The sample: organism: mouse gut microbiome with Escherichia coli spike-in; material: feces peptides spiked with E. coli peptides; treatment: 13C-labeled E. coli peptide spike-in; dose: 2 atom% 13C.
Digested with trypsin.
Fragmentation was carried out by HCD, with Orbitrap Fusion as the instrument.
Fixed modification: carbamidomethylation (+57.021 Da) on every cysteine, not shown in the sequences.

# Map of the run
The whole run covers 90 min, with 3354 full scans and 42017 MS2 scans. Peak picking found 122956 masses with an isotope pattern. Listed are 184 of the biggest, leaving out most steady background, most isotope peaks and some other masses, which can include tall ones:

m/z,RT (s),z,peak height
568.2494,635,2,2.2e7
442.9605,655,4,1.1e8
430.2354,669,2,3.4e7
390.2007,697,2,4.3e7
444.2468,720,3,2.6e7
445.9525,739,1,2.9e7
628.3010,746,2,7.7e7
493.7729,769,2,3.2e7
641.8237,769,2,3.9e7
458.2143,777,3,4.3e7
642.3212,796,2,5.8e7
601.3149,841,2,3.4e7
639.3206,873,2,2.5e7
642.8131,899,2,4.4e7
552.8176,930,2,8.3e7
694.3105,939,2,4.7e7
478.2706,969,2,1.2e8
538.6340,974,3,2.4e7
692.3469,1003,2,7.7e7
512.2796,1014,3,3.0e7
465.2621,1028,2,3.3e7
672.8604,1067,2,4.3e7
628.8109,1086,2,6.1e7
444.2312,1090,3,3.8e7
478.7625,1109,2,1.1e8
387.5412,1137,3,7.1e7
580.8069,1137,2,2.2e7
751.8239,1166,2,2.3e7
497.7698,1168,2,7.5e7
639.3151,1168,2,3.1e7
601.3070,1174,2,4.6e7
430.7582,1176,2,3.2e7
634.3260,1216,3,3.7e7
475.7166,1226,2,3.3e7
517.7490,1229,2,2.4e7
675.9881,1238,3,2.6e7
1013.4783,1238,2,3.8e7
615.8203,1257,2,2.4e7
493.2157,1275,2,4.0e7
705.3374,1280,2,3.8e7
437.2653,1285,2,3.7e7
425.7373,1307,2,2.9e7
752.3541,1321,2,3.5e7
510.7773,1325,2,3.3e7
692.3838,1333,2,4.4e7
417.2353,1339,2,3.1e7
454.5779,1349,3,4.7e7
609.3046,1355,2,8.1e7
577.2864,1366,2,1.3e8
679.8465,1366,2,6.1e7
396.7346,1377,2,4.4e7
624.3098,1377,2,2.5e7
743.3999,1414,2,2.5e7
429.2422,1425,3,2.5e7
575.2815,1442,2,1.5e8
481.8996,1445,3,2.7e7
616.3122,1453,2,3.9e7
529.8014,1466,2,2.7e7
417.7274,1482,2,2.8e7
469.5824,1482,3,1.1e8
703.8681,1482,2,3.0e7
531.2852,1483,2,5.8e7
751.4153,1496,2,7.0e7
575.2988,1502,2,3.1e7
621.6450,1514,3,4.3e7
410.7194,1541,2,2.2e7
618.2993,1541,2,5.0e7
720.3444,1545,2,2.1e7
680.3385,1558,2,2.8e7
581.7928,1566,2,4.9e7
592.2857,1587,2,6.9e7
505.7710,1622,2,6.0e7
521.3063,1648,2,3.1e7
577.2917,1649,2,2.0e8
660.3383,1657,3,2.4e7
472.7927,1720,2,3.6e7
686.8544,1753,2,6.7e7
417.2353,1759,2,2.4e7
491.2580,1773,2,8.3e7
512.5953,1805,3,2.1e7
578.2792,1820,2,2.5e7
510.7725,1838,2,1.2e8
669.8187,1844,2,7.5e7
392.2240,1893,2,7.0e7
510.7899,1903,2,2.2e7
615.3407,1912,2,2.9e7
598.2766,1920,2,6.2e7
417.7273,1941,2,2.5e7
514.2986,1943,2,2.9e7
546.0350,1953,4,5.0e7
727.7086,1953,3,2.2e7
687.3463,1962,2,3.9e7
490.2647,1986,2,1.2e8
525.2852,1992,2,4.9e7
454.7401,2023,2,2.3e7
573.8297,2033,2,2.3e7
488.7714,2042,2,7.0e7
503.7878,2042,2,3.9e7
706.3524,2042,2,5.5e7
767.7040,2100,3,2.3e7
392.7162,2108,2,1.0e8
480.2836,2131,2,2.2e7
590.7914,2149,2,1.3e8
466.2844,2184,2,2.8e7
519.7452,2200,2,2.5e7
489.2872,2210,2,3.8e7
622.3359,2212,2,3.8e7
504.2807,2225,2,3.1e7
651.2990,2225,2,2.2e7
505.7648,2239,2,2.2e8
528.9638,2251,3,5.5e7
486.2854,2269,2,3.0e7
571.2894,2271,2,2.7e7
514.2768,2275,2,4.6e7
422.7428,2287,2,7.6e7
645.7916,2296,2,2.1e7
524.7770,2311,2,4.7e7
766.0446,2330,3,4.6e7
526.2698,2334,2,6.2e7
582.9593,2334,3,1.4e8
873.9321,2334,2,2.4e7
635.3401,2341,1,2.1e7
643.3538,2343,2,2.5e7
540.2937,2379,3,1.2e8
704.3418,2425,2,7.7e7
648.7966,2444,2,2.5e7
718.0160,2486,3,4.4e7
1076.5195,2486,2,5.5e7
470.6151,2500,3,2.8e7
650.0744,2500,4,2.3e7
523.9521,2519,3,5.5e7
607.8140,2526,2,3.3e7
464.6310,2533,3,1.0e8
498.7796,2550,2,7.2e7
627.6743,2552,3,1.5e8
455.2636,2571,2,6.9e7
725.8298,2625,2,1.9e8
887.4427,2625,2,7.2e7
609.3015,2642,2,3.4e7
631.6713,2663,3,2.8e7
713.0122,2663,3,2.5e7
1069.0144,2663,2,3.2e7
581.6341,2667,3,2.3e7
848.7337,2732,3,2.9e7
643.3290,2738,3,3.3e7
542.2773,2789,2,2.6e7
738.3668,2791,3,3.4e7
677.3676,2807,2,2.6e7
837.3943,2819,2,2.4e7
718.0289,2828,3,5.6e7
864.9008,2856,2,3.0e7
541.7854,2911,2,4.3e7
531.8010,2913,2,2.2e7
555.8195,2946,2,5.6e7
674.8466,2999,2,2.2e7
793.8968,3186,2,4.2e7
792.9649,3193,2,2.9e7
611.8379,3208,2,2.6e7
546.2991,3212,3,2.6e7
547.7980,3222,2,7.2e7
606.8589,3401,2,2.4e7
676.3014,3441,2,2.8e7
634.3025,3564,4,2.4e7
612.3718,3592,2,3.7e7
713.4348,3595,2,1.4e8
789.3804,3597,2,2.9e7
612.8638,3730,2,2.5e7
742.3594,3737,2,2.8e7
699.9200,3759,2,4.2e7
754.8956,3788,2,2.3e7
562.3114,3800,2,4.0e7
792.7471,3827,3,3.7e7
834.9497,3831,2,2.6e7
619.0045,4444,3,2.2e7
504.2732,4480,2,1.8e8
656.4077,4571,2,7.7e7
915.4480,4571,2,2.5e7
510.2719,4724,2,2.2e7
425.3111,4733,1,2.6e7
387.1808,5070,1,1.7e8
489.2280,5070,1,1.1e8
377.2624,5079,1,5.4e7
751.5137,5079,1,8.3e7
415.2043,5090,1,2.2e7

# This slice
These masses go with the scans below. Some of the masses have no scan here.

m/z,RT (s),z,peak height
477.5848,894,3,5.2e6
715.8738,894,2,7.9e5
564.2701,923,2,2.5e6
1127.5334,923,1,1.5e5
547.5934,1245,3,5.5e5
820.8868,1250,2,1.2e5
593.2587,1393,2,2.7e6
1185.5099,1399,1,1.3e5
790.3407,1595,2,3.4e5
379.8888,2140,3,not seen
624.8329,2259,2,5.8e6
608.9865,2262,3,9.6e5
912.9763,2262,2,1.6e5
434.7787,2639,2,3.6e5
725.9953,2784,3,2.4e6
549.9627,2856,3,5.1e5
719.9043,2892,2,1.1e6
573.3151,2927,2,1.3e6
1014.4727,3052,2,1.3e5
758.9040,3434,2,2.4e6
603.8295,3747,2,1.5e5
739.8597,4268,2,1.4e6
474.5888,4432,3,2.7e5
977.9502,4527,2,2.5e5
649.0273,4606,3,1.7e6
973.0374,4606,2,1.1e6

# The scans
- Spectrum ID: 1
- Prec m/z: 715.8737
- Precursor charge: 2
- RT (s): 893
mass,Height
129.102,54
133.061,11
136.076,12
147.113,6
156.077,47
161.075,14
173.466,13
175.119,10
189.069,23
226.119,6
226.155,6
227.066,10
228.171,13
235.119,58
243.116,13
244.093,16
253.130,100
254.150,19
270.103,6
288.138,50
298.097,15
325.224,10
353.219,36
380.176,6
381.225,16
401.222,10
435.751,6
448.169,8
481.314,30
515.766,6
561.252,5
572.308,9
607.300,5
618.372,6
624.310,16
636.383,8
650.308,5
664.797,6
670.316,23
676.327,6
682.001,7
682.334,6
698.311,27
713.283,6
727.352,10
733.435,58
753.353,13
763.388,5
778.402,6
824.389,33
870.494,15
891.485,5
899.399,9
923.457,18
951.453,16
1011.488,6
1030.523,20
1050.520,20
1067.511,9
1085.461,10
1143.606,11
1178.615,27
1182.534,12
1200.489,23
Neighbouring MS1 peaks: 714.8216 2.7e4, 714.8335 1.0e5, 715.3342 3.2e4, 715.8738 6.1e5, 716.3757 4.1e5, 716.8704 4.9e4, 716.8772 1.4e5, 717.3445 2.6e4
Peaks accounted for: {"y1": 156.077, "a2": 161.075, "b2": 189.069, "int(KP)": 226.155, "int(VK)": 228.171, "y2-H2O": 235.119, "y2": 253.130, "int(PGV)": 254.150, "int(CH-CO)": 270.103, "b3": 288.138, "int(CH)": 298.097, "int(VKP)": 325.224, "int(PGVV)": 353.219, "y3": 381.225, "b4": 401.222, "y8^2": 435.751, "int(PGVVK)": 481.314, "y9^2": 515.766, "b5": 561.252, "y10^2": 572.308, "y6": 636.383, "a6": 670.316, "b6": 698.311, "y7": 733.435, "y8": 870.494, "a9": 923.457, "b9": 951.453, "y9": 1030.523, "b10": 1050.520, "y10": 1143.606, "b11": 1178.615}
Proposed sequence: GMVICHPGVVKPH
Match confidence: very strong

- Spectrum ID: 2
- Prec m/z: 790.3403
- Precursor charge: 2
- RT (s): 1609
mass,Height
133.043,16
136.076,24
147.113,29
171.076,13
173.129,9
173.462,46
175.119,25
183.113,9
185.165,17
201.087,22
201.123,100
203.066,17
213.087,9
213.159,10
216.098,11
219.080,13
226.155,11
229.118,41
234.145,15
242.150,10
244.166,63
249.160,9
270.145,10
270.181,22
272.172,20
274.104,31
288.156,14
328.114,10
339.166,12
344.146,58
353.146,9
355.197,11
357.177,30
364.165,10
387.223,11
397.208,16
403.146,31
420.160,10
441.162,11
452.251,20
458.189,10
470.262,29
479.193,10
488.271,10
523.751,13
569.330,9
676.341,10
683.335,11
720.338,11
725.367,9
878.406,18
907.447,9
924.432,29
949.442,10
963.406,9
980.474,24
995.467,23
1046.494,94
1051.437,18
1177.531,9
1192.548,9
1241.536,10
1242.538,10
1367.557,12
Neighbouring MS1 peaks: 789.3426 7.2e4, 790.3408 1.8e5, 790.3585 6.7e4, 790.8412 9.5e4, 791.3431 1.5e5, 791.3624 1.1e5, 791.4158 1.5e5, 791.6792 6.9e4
Peaks accounted for: {"Imm-C(cam)": 133.043, "y1": 147.113, "b2": 203.066, "b3": 274.104, "int(LQD)": 357.177, "y3": 364.165, "b4": 403.146, "y4": 479.193, "y10^2": 523.751, "y6": 720.338, "y8": 878.406, "y9": 949.442, "y10": 1046.494, "y11": 1177.531}
Proposed sequence: SDAEMPASALQDGCK
Match confidence: very strong

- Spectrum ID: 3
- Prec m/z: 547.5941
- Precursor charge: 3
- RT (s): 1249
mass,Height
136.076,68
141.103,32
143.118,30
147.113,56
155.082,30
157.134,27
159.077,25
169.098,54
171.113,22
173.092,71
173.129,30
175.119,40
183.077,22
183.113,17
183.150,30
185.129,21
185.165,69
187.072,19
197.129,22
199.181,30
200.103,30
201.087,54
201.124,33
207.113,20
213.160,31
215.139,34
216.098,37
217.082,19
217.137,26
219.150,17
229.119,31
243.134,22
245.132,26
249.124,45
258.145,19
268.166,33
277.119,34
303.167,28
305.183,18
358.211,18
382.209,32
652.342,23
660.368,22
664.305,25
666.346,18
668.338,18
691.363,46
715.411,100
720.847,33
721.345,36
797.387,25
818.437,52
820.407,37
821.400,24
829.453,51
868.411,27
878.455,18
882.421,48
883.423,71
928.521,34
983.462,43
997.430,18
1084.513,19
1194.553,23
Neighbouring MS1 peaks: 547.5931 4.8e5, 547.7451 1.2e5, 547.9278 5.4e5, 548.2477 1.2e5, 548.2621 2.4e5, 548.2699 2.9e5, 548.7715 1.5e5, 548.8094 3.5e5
Peaks accounted for: {"y1": 147.113, "a2": 173.092, "b2-H2O": 183.077, "b2": 201.087, "y2-H2O": 258.145, "y11^2": 664.305, "y5": 666.346, "y12^2": 720.847, "y12^2 M+1": 721.345, "y7": 882.421, "y8": 983.462, "y9": 1084.513}
Proposed sequence: AELENTTSEFDKEK
Match confidence: very strong

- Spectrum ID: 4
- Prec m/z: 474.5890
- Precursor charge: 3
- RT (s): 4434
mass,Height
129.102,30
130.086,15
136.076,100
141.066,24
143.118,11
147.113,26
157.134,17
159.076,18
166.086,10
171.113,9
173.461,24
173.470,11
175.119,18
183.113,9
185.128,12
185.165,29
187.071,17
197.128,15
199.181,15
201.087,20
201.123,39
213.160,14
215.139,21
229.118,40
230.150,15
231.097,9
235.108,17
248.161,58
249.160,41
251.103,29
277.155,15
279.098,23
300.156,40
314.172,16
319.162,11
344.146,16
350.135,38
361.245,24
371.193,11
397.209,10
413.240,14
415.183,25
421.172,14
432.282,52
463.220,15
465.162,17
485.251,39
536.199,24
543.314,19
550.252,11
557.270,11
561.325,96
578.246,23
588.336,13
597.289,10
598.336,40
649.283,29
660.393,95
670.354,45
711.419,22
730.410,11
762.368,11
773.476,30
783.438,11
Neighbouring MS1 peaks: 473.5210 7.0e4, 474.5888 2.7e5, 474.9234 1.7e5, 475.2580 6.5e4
Peaks accounted for: {"y1-H2O": 129.102, "y1-NH3": 130.086, "Imm-Y": 136.076, "y1": 147.113, "int(AL-CO)": 157.134, "a2": 159.076, "int(AL)": 185.128, "int(LV-CO)": 185.165, "b2": 187.071, "int(LT-H2O)": 197.128, "int(EA)": 201.087, "int(DI-CO)": 201.123, "int(LV)": 213.160, "int(LT)": 215.139, "int(DI)": 229.118, "y2-H2O": 230.150, "int(YA)": 235.108, "y2": 248.161, "int(DY-CO)": 251.103, "int(DY)": 279.098, "b3": 300.156, "int(EAL)": 314.172, "int(DID)": 344.146, "int(DYA)": 350.135, "y3": 361.245, "int(ALVE)": 413.240, "b4": 415.183, "y4": 432.282, "int(IDYA)": 463.220, "y5-H2O": 543.314, "a5": 550.252, "y5": 561.325, "b5": 578.246, "b6": 649.283, "y6": 660.393, "b7": 762.368, "y7": 773.476}
Proposed sequence: ADIDYALVEALTK
Match confidence: moderate

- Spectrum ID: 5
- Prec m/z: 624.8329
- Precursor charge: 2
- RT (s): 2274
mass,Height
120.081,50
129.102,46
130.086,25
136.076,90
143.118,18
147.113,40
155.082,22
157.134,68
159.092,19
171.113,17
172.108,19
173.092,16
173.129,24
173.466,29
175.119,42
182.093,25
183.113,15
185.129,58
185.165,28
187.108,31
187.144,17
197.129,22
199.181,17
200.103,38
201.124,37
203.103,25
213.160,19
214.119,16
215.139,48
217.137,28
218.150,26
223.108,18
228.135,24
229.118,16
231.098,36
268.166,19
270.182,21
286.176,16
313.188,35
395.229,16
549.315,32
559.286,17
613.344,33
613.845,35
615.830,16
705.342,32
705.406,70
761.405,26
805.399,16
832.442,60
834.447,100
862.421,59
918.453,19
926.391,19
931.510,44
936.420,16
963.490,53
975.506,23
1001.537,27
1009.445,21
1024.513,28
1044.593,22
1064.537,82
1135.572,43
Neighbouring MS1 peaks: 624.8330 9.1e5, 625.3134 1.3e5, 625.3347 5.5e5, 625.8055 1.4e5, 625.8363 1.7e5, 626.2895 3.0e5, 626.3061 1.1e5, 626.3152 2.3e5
Peaks accounted for: {"Imm-F": 120.081, "a2": 157.134, "y1": 175.119, "b2": 185.129, "b3-H2O": 268.166, "b3": 286.176, "y4": 549.315, "y10-H2O^2": 559.286, "precursor-H2O^2": 615.830, "y6": 705.406, "y7": 834.447, "y8": 963.490, "y9": 1064.537, "y10": 1135.572}
Proposed sequence: IATEEGVNFIR
Match confidence: very strong

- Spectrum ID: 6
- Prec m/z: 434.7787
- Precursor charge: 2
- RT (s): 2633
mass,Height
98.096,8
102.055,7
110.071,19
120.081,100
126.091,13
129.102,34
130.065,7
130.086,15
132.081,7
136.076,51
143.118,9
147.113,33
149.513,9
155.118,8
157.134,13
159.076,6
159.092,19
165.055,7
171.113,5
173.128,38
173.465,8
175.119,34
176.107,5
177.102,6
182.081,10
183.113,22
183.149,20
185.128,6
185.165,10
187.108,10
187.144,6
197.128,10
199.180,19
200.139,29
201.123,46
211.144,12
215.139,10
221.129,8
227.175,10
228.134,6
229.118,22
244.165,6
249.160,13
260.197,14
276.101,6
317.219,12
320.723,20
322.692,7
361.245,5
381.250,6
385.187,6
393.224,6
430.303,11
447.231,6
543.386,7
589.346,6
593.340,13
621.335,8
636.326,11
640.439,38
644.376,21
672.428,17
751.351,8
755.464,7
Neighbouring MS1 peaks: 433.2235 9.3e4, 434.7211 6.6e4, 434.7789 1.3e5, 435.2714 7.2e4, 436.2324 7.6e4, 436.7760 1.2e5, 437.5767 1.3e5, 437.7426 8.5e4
Peaks accounted for: {"y1-H2O": 129.102, "y1-NH3": 130.086, "y1": 147.113, "a2": 201.123, "b2": 229.118, "y2": 260.197, "y3": 317.219, "y6^2": 320.723, "int(PLIG)": 381.250, "y4": 430.303, "y5": 543.386, "y6": 640.439, "y7": 755.464}
Proposed sequence: IDPLIGLK
Match confidence: very strong

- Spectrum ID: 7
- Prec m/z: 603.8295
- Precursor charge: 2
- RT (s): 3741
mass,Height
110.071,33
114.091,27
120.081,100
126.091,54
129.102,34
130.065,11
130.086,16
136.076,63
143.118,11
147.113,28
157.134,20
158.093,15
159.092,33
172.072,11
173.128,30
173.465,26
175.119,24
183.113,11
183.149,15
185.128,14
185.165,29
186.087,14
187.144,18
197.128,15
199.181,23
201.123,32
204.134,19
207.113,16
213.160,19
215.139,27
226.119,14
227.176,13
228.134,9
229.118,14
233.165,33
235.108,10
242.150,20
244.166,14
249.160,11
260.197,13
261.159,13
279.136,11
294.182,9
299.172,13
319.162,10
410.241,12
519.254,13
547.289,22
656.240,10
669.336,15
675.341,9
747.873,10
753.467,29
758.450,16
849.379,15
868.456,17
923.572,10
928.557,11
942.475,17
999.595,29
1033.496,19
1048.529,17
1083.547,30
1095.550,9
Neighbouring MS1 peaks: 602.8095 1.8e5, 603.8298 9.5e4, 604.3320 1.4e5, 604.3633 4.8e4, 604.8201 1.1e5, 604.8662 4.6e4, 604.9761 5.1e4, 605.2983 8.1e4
Peaks accounted for: {"Imm-F": 120.081, "y1-H2O": 129.102, "y1-NH3": 130.086, "y1": 147.113, "a2": 183.149, "y2": 204.134, "y3": 319.162, "b4": 410.241, "y10^2": 547.289, "y8": 868.456}
Proposed sequence: LPQALAFFN[Deamidated]GK
Match confidence: strong

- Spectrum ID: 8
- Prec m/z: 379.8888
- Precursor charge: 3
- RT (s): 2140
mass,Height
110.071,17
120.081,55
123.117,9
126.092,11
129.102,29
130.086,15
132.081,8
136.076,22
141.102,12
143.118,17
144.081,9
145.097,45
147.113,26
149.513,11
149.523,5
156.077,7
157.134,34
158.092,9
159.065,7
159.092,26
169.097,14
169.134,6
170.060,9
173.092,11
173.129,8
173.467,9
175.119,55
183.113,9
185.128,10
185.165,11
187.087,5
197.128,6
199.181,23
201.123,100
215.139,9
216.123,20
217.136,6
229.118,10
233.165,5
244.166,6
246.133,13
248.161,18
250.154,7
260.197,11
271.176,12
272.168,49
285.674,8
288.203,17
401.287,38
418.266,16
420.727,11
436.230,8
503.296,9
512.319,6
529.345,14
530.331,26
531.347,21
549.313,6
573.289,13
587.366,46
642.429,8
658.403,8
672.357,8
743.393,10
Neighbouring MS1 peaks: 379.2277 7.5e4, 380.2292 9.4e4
Peaks accounted for: {"Imm-H": 110.071, "Imm-F": 120.081, "a2": 157.134, "y1-NH3": 158.092, "y1": 175.119, "b2": 185.128, "y7^2": 420.727, "y3": 436.230, "y4": 573.289, "y5": 672.357, "y6": 743.393}
Proposed sequence: AILPAVHFNR
Match confidence: strong

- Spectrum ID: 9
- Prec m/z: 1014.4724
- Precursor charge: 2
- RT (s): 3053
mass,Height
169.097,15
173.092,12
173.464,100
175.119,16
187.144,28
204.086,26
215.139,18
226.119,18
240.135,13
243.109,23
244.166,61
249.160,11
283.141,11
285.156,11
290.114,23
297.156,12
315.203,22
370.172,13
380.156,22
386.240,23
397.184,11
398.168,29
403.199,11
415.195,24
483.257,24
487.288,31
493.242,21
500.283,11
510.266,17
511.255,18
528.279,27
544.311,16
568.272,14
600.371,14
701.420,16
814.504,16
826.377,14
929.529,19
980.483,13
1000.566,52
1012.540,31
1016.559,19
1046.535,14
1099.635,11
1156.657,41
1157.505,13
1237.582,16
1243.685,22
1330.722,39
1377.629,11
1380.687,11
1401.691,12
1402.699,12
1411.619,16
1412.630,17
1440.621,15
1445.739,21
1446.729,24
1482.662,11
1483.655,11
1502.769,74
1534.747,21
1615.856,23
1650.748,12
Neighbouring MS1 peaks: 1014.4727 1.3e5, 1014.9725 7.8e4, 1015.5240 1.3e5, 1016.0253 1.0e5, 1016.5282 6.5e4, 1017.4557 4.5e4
Peaks accounted for: {"a2": 187.144, "b2": 215.139, "b5-H2O": 528.279, "y8": 980.483, "y13": 1411.619, "y13 M+1": 1412.630, "y14": 1482.662, "y14 M+1": 1483.655, "y16": 1650.748}
Proposed sequence: TIYPAAGGSDDWAYDQGIK
Match confidence: moderate

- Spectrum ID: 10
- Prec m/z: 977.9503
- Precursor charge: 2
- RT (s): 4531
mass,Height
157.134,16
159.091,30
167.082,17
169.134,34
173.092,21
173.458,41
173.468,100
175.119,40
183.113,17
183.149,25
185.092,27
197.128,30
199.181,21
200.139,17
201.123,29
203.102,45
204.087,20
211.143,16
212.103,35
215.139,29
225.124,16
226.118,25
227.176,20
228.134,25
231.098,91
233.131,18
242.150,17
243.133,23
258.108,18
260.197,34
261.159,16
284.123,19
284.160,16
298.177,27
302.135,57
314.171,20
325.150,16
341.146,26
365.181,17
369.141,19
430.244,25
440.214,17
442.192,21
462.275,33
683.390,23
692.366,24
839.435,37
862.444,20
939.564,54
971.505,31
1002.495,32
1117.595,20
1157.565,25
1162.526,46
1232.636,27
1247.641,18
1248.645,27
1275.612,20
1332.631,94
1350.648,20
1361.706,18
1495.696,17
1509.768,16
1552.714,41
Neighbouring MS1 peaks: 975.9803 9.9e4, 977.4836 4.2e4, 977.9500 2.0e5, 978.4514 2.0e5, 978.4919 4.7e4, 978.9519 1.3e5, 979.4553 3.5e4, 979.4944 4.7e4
Peaks accounted for: {"a2": 203.102, "b2": 231.098, "y2": 260.197, "b3-H2O": 284.123, "b3": 302.135, "b5-H2O": 442.192, "y4": 462.275, "y6": 692.366, "y7": 839.435, "y8": 1002.495, "y9": 1162.526, "y10": 1275.612, "y11": 1332.631, "y12": 1495.696, "y13": 1552.714}
Proposed sequence: TEATGYGLCYFTEAMLK
Match confidence: very strong

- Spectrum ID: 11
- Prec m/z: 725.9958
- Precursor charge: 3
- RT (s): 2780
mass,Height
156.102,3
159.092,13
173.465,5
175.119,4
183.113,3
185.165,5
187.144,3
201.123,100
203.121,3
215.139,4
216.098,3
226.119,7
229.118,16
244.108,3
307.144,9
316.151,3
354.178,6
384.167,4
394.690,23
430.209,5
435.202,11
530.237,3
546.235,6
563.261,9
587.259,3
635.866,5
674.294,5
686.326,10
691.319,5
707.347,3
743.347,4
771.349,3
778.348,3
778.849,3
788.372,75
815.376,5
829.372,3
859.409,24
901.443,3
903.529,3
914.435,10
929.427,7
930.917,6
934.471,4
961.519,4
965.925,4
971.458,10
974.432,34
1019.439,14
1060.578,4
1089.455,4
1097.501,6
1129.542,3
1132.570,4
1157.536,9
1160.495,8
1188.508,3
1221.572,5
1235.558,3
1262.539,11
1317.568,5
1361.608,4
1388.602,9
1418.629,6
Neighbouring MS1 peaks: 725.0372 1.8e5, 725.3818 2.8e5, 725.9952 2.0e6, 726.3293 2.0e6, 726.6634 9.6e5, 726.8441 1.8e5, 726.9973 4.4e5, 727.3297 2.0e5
Peaks accounted for: {"Imm-W": 159.092, "a2": 201.123, "int(PQ)": 226.119, "b2": 229.118, "int(GW)": 244.108, "y2": 307.144, "b3": 316.151, "int(PQQ)": 354.178, "y7^2": 394.690, "y8^2": 430.209, "y4": 435.202, "y5-NH3": 546.235, "y5": 563.261, "y6-NH3": 674.294, "y6": 691.319, "y7-NH3": 771.349, "y14^2": 778.348, "y14^2 M+1": 778.849, "y7": 788.372, "y8": 859.409, "b9": 914.435, "y17^2": 930.917, "y18-NH3^2": 965.925, "b10": 971.458, "y18^2": 974.432, "y9": 1019.439, "a11": 1129.542, "b11": 1157.536, "y11": 1262.539, "b12": 1317.568, "y12": 1361.608, "b13": 1388.602, "y13": 1418.629}
Proposed sequence: DISGFTHGVGWCAPQQGACK
Match confidence: very strong

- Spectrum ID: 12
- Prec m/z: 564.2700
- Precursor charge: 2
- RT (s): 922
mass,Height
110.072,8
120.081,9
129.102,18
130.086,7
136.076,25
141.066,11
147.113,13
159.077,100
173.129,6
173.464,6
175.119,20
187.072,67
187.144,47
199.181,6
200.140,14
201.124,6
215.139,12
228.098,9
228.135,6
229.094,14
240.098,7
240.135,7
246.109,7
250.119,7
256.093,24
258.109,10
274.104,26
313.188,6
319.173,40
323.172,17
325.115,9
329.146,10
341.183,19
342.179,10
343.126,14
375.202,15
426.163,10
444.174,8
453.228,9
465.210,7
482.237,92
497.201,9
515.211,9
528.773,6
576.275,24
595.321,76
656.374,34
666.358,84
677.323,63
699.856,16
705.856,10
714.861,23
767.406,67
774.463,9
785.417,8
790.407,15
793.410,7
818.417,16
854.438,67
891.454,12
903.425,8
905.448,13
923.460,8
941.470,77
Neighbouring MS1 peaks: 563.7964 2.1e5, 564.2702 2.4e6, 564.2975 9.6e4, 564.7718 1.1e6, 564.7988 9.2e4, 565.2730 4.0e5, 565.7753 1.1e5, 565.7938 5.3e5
Peaks accounted for: {"Imm-Y": 136.076, "a2": 159.077, "y1": 175.119, "b2": 187.072, "a3": 246.109, "b3-H2O": 256.093, "b3": 274.104, "y3": 319.173, "b4-H2O": 343.126, "y7-H2O^2": 375.202, "b5-H2O": 444.174, "y4-NH3": 465.210, "y4": 482.237, "b6-H2O": 515.211, "y5": 595.321, "y6": 666.358, "y7": 767.406, "y8": 854.438, "y9-H2O": 923.460, "y9": 941.470}
Proposed sequence: DASSTAIYGSR
Match confidence: very strong

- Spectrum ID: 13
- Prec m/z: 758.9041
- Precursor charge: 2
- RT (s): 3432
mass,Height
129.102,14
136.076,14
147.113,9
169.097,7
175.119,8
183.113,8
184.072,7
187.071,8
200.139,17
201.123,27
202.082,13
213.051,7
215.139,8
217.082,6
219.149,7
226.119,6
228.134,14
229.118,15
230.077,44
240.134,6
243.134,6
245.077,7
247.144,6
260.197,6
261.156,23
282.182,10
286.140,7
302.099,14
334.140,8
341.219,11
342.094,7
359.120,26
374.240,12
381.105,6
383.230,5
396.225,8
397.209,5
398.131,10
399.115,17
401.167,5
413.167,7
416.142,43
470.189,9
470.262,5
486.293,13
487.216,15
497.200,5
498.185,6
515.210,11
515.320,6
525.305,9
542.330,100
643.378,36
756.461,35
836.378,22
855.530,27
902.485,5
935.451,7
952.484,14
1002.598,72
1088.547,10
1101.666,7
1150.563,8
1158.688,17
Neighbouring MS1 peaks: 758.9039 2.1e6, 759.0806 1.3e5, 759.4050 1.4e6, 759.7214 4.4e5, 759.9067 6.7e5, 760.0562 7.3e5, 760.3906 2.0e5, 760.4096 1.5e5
Peaks accounted for: {"y1-H2O": 129.102, "y1": 147.113, "int(PA)": 169.097, "int(EG)": 187.071, "int(LN-CO)": 200.139, "a2": 202.082, "b2-NH3": 213.051, "int(LT)": 215.139, "int(DE-CO)": 217.082, "int(VF-CO)": 219.149, "int(LN)": 228.134, "b2": 230.077, "int(DE)": 245.077, "int(VF)": 247.144, "y2": 261.156, "int(PAL)": 282.182, "int(EGV)": 286.140, "int(DEG)": 302.099, "b3-NH3": 342.094, "b3": 359.120, "y3": 374.240, "int(LTPA)": 383.230, "int(PALN)": 396.225, "b4-H2O": 398.131, "b4-NH3": 399.115, "int(DEGV)": 401.167, "b4": 416.142, "a5": 487.216, "b5-H2O": 497.200, "b5-NH3": 498.185, "b5": 515.210, "y5-NH3": 525.305, "y5": 542.330, "y6": 643.378, "y7": 756.461, "y8": 855.530, "y9": 1002.598, "y10": 1101.666, "y11": 1158.688}
Proposed sequence: NDEGVFVLTPALNK
Match confidence: very strong

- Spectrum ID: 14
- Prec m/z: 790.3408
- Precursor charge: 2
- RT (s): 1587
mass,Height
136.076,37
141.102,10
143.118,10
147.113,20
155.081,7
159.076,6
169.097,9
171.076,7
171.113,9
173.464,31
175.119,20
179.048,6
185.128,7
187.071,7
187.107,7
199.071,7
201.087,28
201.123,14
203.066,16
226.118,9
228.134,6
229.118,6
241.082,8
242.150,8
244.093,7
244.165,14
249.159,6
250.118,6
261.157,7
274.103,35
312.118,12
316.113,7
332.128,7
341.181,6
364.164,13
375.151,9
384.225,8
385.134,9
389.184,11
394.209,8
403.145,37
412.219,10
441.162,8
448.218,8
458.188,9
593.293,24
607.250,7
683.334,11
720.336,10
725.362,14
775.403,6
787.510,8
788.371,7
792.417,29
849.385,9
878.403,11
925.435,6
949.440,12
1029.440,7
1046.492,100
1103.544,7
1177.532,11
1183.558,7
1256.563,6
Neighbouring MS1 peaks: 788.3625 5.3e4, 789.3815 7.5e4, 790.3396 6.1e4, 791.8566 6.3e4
Same precursor as scan 2 and at about the same time. The peaks in common include that scan's b4, y1, y3, y6, y8, y9, y10 and y11.
Peaks accounted for: {"y1": 147.113, "b2": 203.066, "b3": 274.103, "int(DAE)": 316.113, "int(AEM)": 332.128, "y3": 364.164, "a4": 375.151, "b4-H2O": 385.134, "b4": 403.145, "y5": 607.250, "y6": 720.336, "y8": 878.403, "y9": 949.440, "y10": 1046.492, "y11": 1177.532}
Proposed sequence: SDAEMPASALQDGCK
Match confidence: very strong

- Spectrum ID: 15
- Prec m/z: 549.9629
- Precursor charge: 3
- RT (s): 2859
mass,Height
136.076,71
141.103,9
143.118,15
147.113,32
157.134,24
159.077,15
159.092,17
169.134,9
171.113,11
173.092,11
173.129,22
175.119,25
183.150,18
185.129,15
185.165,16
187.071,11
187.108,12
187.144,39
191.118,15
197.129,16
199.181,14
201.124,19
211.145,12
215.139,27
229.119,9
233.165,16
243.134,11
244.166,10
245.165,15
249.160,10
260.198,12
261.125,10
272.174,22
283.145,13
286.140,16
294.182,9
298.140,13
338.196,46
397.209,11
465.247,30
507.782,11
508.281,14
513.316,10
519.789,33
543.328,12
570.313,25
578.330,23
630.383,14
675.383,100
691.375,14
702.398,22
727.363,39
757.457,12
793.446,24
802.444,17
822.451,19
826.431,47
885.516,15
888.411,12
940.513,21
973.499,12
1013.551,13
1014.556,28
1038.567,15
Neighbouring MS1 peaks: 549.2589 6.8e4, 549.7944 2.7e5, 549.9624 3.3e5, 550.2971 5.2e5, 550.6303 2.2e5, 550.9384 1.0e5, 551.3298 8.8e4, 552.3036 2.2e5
Peaks accounted for: {"y1": 147.113, "b2": 173.092, "y2": 294.182, "int(PEA)": 298.140, "y6^2": 338.196, "int(PEAV)": 397.209, "y4": 465.247, "y5": 578.330, "y6": 675.383, "b7": 727.363, "y7": 822.451, "b8": 826.431, "b9": 973.499}
Proposed sequence: ATEKPEAVFPLGNFK
Match confidence: very strong

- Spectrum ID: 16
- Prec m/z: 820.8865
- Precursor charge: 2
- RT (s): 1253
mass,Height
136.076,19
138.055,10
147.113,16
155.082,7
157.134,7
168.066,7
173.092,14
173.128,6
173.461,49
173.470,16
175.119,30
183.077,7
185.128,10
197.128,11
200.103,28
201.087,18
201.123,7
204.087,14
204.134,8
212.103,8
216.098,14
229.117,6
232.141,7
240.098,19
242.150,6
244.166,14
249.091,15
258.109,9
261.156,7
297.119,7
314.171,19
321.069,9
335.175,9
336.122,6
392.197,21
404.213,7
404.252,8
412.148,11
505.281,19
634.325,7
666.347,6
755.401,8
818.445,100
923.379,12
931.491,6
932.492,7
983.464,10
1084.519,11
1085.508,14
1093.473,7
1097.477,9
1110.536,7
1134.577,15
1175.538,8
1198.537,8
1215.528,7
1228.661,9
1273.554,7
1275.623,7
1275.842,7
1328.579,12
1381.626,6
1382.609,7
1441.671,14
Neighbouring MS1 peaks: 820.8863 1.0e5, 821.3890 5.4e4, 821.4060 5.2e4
The same neutral mass as scan 3, at another charge and at about the same time. Shared peaks include that scan's b2, y1, y5, y8 and y9.
Peaks accounted for: {"y1": 147.113, "a2": 173.092, "b2-H2O": 183.077, "b2": 201.087, "b3": 314.171, "y3": 404.252, "y5": 666.347, "y8": 983.464, "y9": 1084.519}
Proposed sequence: AELENTTSEFDKEK
Match confidence: strong

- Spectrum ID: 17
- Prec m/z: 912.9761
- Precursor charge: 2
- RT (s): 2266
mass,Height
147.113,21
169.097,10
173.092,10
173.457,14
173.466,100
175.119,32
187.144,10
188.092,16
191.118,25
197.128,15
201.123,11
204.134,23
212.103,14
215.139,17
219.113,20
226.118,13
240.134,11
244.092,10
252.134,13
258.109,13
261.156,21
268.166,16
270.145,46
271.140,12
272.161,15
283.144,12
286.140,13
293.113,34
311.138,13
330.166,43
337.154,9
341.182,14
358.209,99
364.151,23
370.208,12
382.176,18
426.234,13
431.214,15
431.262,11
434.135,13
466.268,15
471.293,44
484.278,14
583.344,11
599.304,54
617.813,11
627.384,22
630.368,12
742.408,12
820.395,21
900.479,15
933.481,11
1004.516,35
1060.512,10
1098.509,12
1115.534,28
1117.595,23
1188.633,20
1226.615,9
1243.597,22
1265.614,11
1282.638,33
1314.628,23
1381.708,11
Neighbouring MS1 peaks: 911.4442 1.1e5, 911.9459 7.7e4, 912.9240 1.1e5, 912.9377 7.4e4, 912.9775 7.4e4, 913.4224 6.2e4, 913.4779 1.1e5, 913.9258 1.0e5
Peaks accounted for: {"y1": 147.113, "b2": 173.092, "y2": 204.134, "b3-H2O": 268.166, "b5-H2O": 426.234, "y4": 431.262, "y12-NH3": 1265.614, "y12": 1282.638, "y13": 1381.708}
Proposed sequence: ATIGTVGNEDHSLVNLGK
Match confidence: strong

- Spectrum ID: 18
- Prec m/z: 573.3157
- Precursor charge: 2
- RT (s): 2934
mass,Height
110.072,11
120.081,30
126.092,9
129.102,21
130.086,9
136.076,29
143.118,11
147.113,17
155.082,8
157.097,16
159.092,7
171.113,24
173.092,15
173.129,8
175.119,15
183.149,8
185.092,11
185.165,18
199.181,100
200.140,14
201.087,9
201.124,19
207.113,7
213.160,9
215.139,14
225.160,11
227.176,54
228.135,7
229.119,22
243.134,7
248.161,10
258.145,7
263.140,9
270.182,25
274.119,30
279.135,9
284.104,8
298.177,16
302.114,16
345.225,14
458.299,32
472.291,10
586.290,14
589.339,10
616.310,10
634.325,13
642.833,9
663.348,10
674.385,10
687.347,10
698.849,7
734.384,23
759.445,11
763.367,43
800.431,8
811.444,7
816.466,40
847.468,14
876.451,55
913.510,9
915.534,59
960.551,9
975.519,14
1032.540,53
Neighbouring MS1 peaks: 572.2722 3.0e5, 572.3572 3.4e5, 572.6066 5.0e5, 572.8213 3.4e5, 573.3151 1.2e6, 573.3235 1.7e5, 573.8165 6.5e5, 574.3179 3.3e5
Peaks accounted for: {"y1-H2O": 129.102, "y1-NH3": 130.086, "a2": 143.118, "y1": 147.113, "b2": 171.113, "y2-H2O": 258.145, "b3": 270.182, "y5-H2O": 616.310, "y5": 634.325, "y6": 763.367, "y7": 876.451, "y8": 975.519, "y9": 1032.540}
Proposed sequence: IGVIENMLEK
Match confidence: very strong

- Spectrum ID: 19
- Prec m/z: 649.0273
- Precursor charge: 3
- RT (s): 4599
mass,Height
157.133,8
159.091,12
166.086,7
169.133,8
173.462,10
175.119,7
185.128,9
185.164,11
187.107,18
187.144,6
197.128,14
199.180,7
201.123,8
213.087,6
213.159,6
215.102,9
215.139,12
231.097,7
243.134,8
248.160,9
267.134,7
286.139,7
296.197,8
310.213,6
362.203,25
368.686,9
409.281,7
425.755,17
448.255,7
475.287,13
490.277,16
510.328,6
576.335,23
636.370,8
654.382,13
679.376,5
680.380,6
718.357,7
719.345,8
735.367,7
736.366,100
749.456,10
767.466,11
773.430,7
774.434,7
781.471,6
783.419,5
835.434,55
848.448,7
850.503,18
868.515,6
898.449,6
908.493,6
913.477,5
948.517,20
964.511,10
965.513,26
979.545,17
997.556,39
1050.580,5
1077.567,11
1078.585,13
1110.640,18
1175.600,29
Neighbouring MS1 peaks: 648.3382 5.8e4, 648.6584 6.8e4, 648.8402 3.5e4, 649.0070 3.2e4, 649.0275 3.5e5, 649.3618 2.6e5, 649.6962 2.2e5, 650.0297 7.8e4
Peaks accounted for: {"a2": 169.133, "int(VI-CO)": 185.164, "int(IT-CO)": 187.144, "b2": 197.128, "int(SL)": 201.123, "int(TE-H2O)": 213.087, "int(VI)": 213.159, "int(IT)": 215.139, "int(TE)": 231.097, "int(EL)": 243.134, "y2": 248.160, "b3": 296.197, "int(PVI)": 310.213, "y3": 362.203, "y6^2": 368.686, "b4": 409.281, "y4": 475.287, "b5": 510.328, "y5": 576.335, "b7-H2O": 636.370, "b7": 654.382, "y6-H2O": 718.357, "y6-NH3": 719.345, "y6": 736.366, "b8-H2O": 749.456, "b8": 767.466, "y7": 835.434, "b9-H2O": 850.503, "b9": 868.515, "y8": 948.517, "b10-H2O": 979.545, "b10": 997.556, "y9": 1077.567, "b11": 1110.640}
Proposed sequence: VPVITGSLTELVCTLNTK
Match confidence: very strong

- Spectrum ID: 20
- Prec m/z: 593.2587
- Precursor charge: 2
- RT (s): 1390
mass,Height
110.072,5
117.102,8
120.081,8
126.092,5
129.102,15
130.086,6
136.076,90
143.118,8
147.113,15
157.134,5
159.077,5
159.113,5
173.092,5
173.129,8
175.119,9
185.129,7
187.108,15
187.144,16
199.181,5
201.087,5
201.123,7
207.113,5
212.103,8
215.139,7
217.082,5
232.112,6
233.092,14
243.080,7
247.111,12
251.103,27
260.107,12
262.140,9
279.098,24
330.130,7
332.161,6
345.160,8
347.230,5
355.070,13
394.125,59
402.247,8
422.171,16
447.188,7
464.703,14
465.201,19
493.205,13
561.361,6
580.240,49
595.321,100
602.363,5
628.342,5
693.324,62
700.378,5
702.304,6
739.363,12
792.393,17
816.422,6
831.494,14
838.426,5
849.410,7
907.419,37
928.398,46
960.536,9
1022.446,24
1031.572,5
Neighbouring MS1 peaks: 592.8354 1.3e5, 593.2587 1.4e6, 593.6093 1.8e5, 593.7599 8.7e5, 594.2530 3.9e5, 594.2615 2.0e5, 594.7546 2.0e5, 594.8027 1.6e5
Peaks accounted for: {"y1-H2O": 129.102, "y1-NH3": 130.086, "Imm-Y": 136.076, "y1": 147.113, "int(SA)": 159.077, "int(LS-CO)": 173.129, "int(LS)": 201.123, "a2": 251.103, "y2": 262.140, "b2": 279.098, "int(DDV)": 330.130, "b3": 394.125, "y3": 422.171, "y4": 493.205, "y5": 580.240, "y6": 693.324, "y7": 792.393, "y8": 907.419, "y9": 1022.446}
Proposed sequence: YDDVLSACDK
Match confidence: very strong

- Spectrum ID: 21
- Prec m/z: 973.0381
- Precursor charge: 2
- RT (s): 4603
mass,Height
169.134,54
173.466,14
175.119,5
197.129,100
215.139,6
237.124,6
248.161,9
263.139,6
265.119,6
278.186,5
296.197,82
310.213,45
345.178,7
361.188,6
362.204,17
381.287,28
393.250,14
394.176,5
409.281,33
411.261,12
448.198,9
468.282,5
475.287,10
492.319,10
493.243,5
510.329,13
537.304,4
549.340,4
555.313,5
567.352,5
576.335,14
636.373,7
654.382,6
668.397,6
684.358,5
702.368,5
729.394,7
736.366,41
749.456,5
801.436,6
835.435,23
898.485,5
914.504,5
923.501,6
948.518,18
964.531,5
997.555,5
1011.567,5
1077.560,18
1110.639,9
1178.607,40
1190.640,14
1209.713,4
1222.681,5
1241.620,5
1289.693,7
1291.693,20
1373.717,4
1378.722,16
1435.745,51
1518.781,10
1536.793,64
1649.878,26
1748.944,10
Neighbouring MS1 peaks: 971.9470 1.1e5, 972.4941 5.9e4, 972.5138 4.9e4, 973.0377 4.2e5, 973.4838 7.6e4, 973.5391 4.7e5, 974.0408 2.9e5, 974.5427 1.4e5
Same neutral mass as scan 19, in a different charge state and at about the same time. Shared peaks include that scan's y2, y3, y4, y5, y6, y7, y8 and y9.
Peaks accounted for: {"a2": 169.134, "b2": 197.129, "int(IT)": 215.139, "y2": 248.161, "b3-H2O": 278.186, "b3": 296.197, "int(PVI)": 310.213, "y3-NH3": 345.178, "y3": 362.204, "a4": 381.287, "b4": 409.281, "int(PVIT)": 411.261, "int(PVITG)": 468.282, "y4": 475.287, "b5-H2O": 492.319, "b5": 510.329, "b6-H2O": 549.340, "int(PVITGS)": 555.313, "b6": 567.352, "y5": 576.335, "b7-H2O": 636.373, "b7": 654.382, "y6": 736.366, "b8-H2O": 749.456, "y7": 835.435, "y17-H2O^2": 914.504, "y17^2": 923.501, "y8": 948.518, "precursor-NH3^2": 964.531, "b10": 997.555, "y9": 1077.560, "b11": 1110.639, "y10": 1178.607, "b12": 1209.713, "y11": 1291.693, "y12": 1378.722, "y13": 1435.745, "y14-H2O": 1518.781, "y14": 1536.793, "y15": 1649.878, "y16": 1748.944}
Proposed sequence: VPVITGSLTELVCTLNTK
Match confidence: very strong

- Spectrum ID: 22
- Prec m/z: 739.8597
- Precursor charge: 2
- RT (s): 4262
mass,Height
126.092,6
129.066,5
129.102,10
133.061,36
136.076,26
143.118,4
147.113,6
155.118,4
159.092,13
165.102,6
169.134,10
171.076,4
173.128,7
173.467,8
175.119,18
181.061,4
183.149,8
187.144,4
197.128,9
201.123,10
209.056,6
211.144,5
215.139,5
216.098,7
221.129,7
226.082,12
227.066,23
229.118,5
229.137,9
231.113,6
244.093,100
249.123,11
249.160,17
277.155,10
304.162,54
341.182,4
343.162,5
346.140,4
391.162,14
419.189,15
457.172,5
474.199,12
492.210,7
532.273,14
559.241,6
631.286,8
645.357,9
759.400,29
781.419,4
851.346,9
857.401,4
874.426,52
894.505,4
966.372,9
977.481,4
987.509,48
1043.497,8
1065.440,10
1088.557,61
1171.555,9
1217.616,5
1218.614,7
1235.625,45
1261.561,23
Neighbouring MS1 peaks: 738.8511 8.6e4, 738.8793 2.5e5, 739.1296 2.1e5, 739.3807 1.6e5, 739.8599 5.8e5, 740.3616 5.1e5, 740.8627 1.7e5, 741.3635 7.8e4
Peaks accounted for: none
Proposed sequence: unidentified

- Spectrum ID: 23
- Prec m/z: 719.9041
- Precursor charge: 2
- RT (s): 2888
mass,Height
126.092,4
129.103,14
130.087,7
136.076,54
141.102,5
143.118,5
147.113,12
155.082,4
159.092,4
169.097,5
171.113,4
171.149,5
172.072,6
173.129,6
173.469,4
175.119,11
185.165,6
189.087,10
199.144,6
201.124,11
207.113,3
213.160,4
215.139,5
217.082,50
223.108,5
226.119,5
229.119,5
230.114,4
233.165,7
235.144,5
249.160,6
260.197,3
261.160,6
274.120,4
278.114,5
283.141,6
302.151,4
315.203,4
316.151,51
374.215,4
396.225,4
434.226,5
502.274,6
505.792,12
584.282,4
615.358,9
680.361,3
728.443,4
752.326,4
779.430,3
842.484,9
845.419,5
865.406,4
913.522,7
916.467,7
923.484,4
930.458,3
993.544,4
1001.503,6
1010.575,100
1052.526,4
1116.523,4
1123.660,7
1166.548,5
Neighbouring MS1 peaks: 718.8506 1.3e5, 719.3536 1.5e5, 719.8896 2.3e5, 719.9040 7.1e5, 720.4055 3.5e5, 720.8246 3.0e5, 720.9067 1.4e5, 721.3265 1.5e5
Peaks accounted for: {"int(PA-CO)": 141.102, "int(PA)": 169.097, "y1": 175.119, "int(VL-CO)": 185.165, "a2": 189.087, "int(EV-CO)": 201.124, "int(VL)": 213.160, "b2": 217.082, "int(EV)": 229.119, "int(PAN)": 283.141, "b3": 316.151, "y3": 374.215, "int(LPAN)": 396.225, "y4": 502.274, "y9^2": 505.792, "y5": 615.358, "y6": 728.443, "y7": 842.484, "y8": 913.522, "y9-NH3": 993.544, "y9": 1010.575, "y10": 1123.660}
Proposed sequence: SEVLPANLLQAQR
Match confidence: very strong

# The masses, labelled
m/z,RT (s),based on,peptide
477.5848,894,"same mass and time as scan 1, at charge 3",GMVICHPGVVKPH
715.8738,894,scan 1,GMVICHPGVVKPH
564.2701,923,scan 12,DASSTAIYGSR
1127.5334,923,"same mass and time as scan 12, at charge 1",DASSTAIYGSR
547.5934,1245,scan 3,AELENTTSEFDKEK
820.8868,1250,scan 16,AELENTTSEFDKEK
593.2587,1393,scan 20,YDDVLSACDK
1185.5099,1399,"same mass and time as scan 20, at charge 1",YDDVLSACDK
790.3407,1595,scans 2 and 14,SDAEMPASALQDGCK
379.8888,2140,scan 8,AILPAVHFNR
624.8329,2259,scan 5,IATEEGVNFIR
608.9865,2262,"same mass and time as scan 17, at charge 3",ATIGTVGNEDHSLVNLGK
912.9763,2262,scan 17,ATIGTVGNEDHSLVNLGK
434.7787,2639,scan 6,IDPLIGLK
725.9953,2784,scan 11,DISGFTHGVGWCAPQQGACK
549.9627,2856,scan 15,ATEKPEAVFPLGNFK
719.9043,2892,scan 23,SEVLPANLLQAQR
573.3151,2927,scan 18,IGVIENMLEK
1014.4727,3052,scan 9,TIYPAAGGSDDWAYDQGIK (uncertain)
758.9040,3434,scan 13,NDEGVFVLTPALNK
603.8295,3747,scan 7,LPQALAFFN[Deamidated]GK
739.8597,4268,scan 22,not assigned
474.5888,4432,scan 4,ADIDYALVEALTK (uncertain)
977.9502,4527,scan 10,TEATGYGLCYFTEAMLK
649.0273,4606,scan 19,VPVITGSLTELVCTLNTK
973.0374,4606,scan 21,VPVITGSLTELVCTLNTK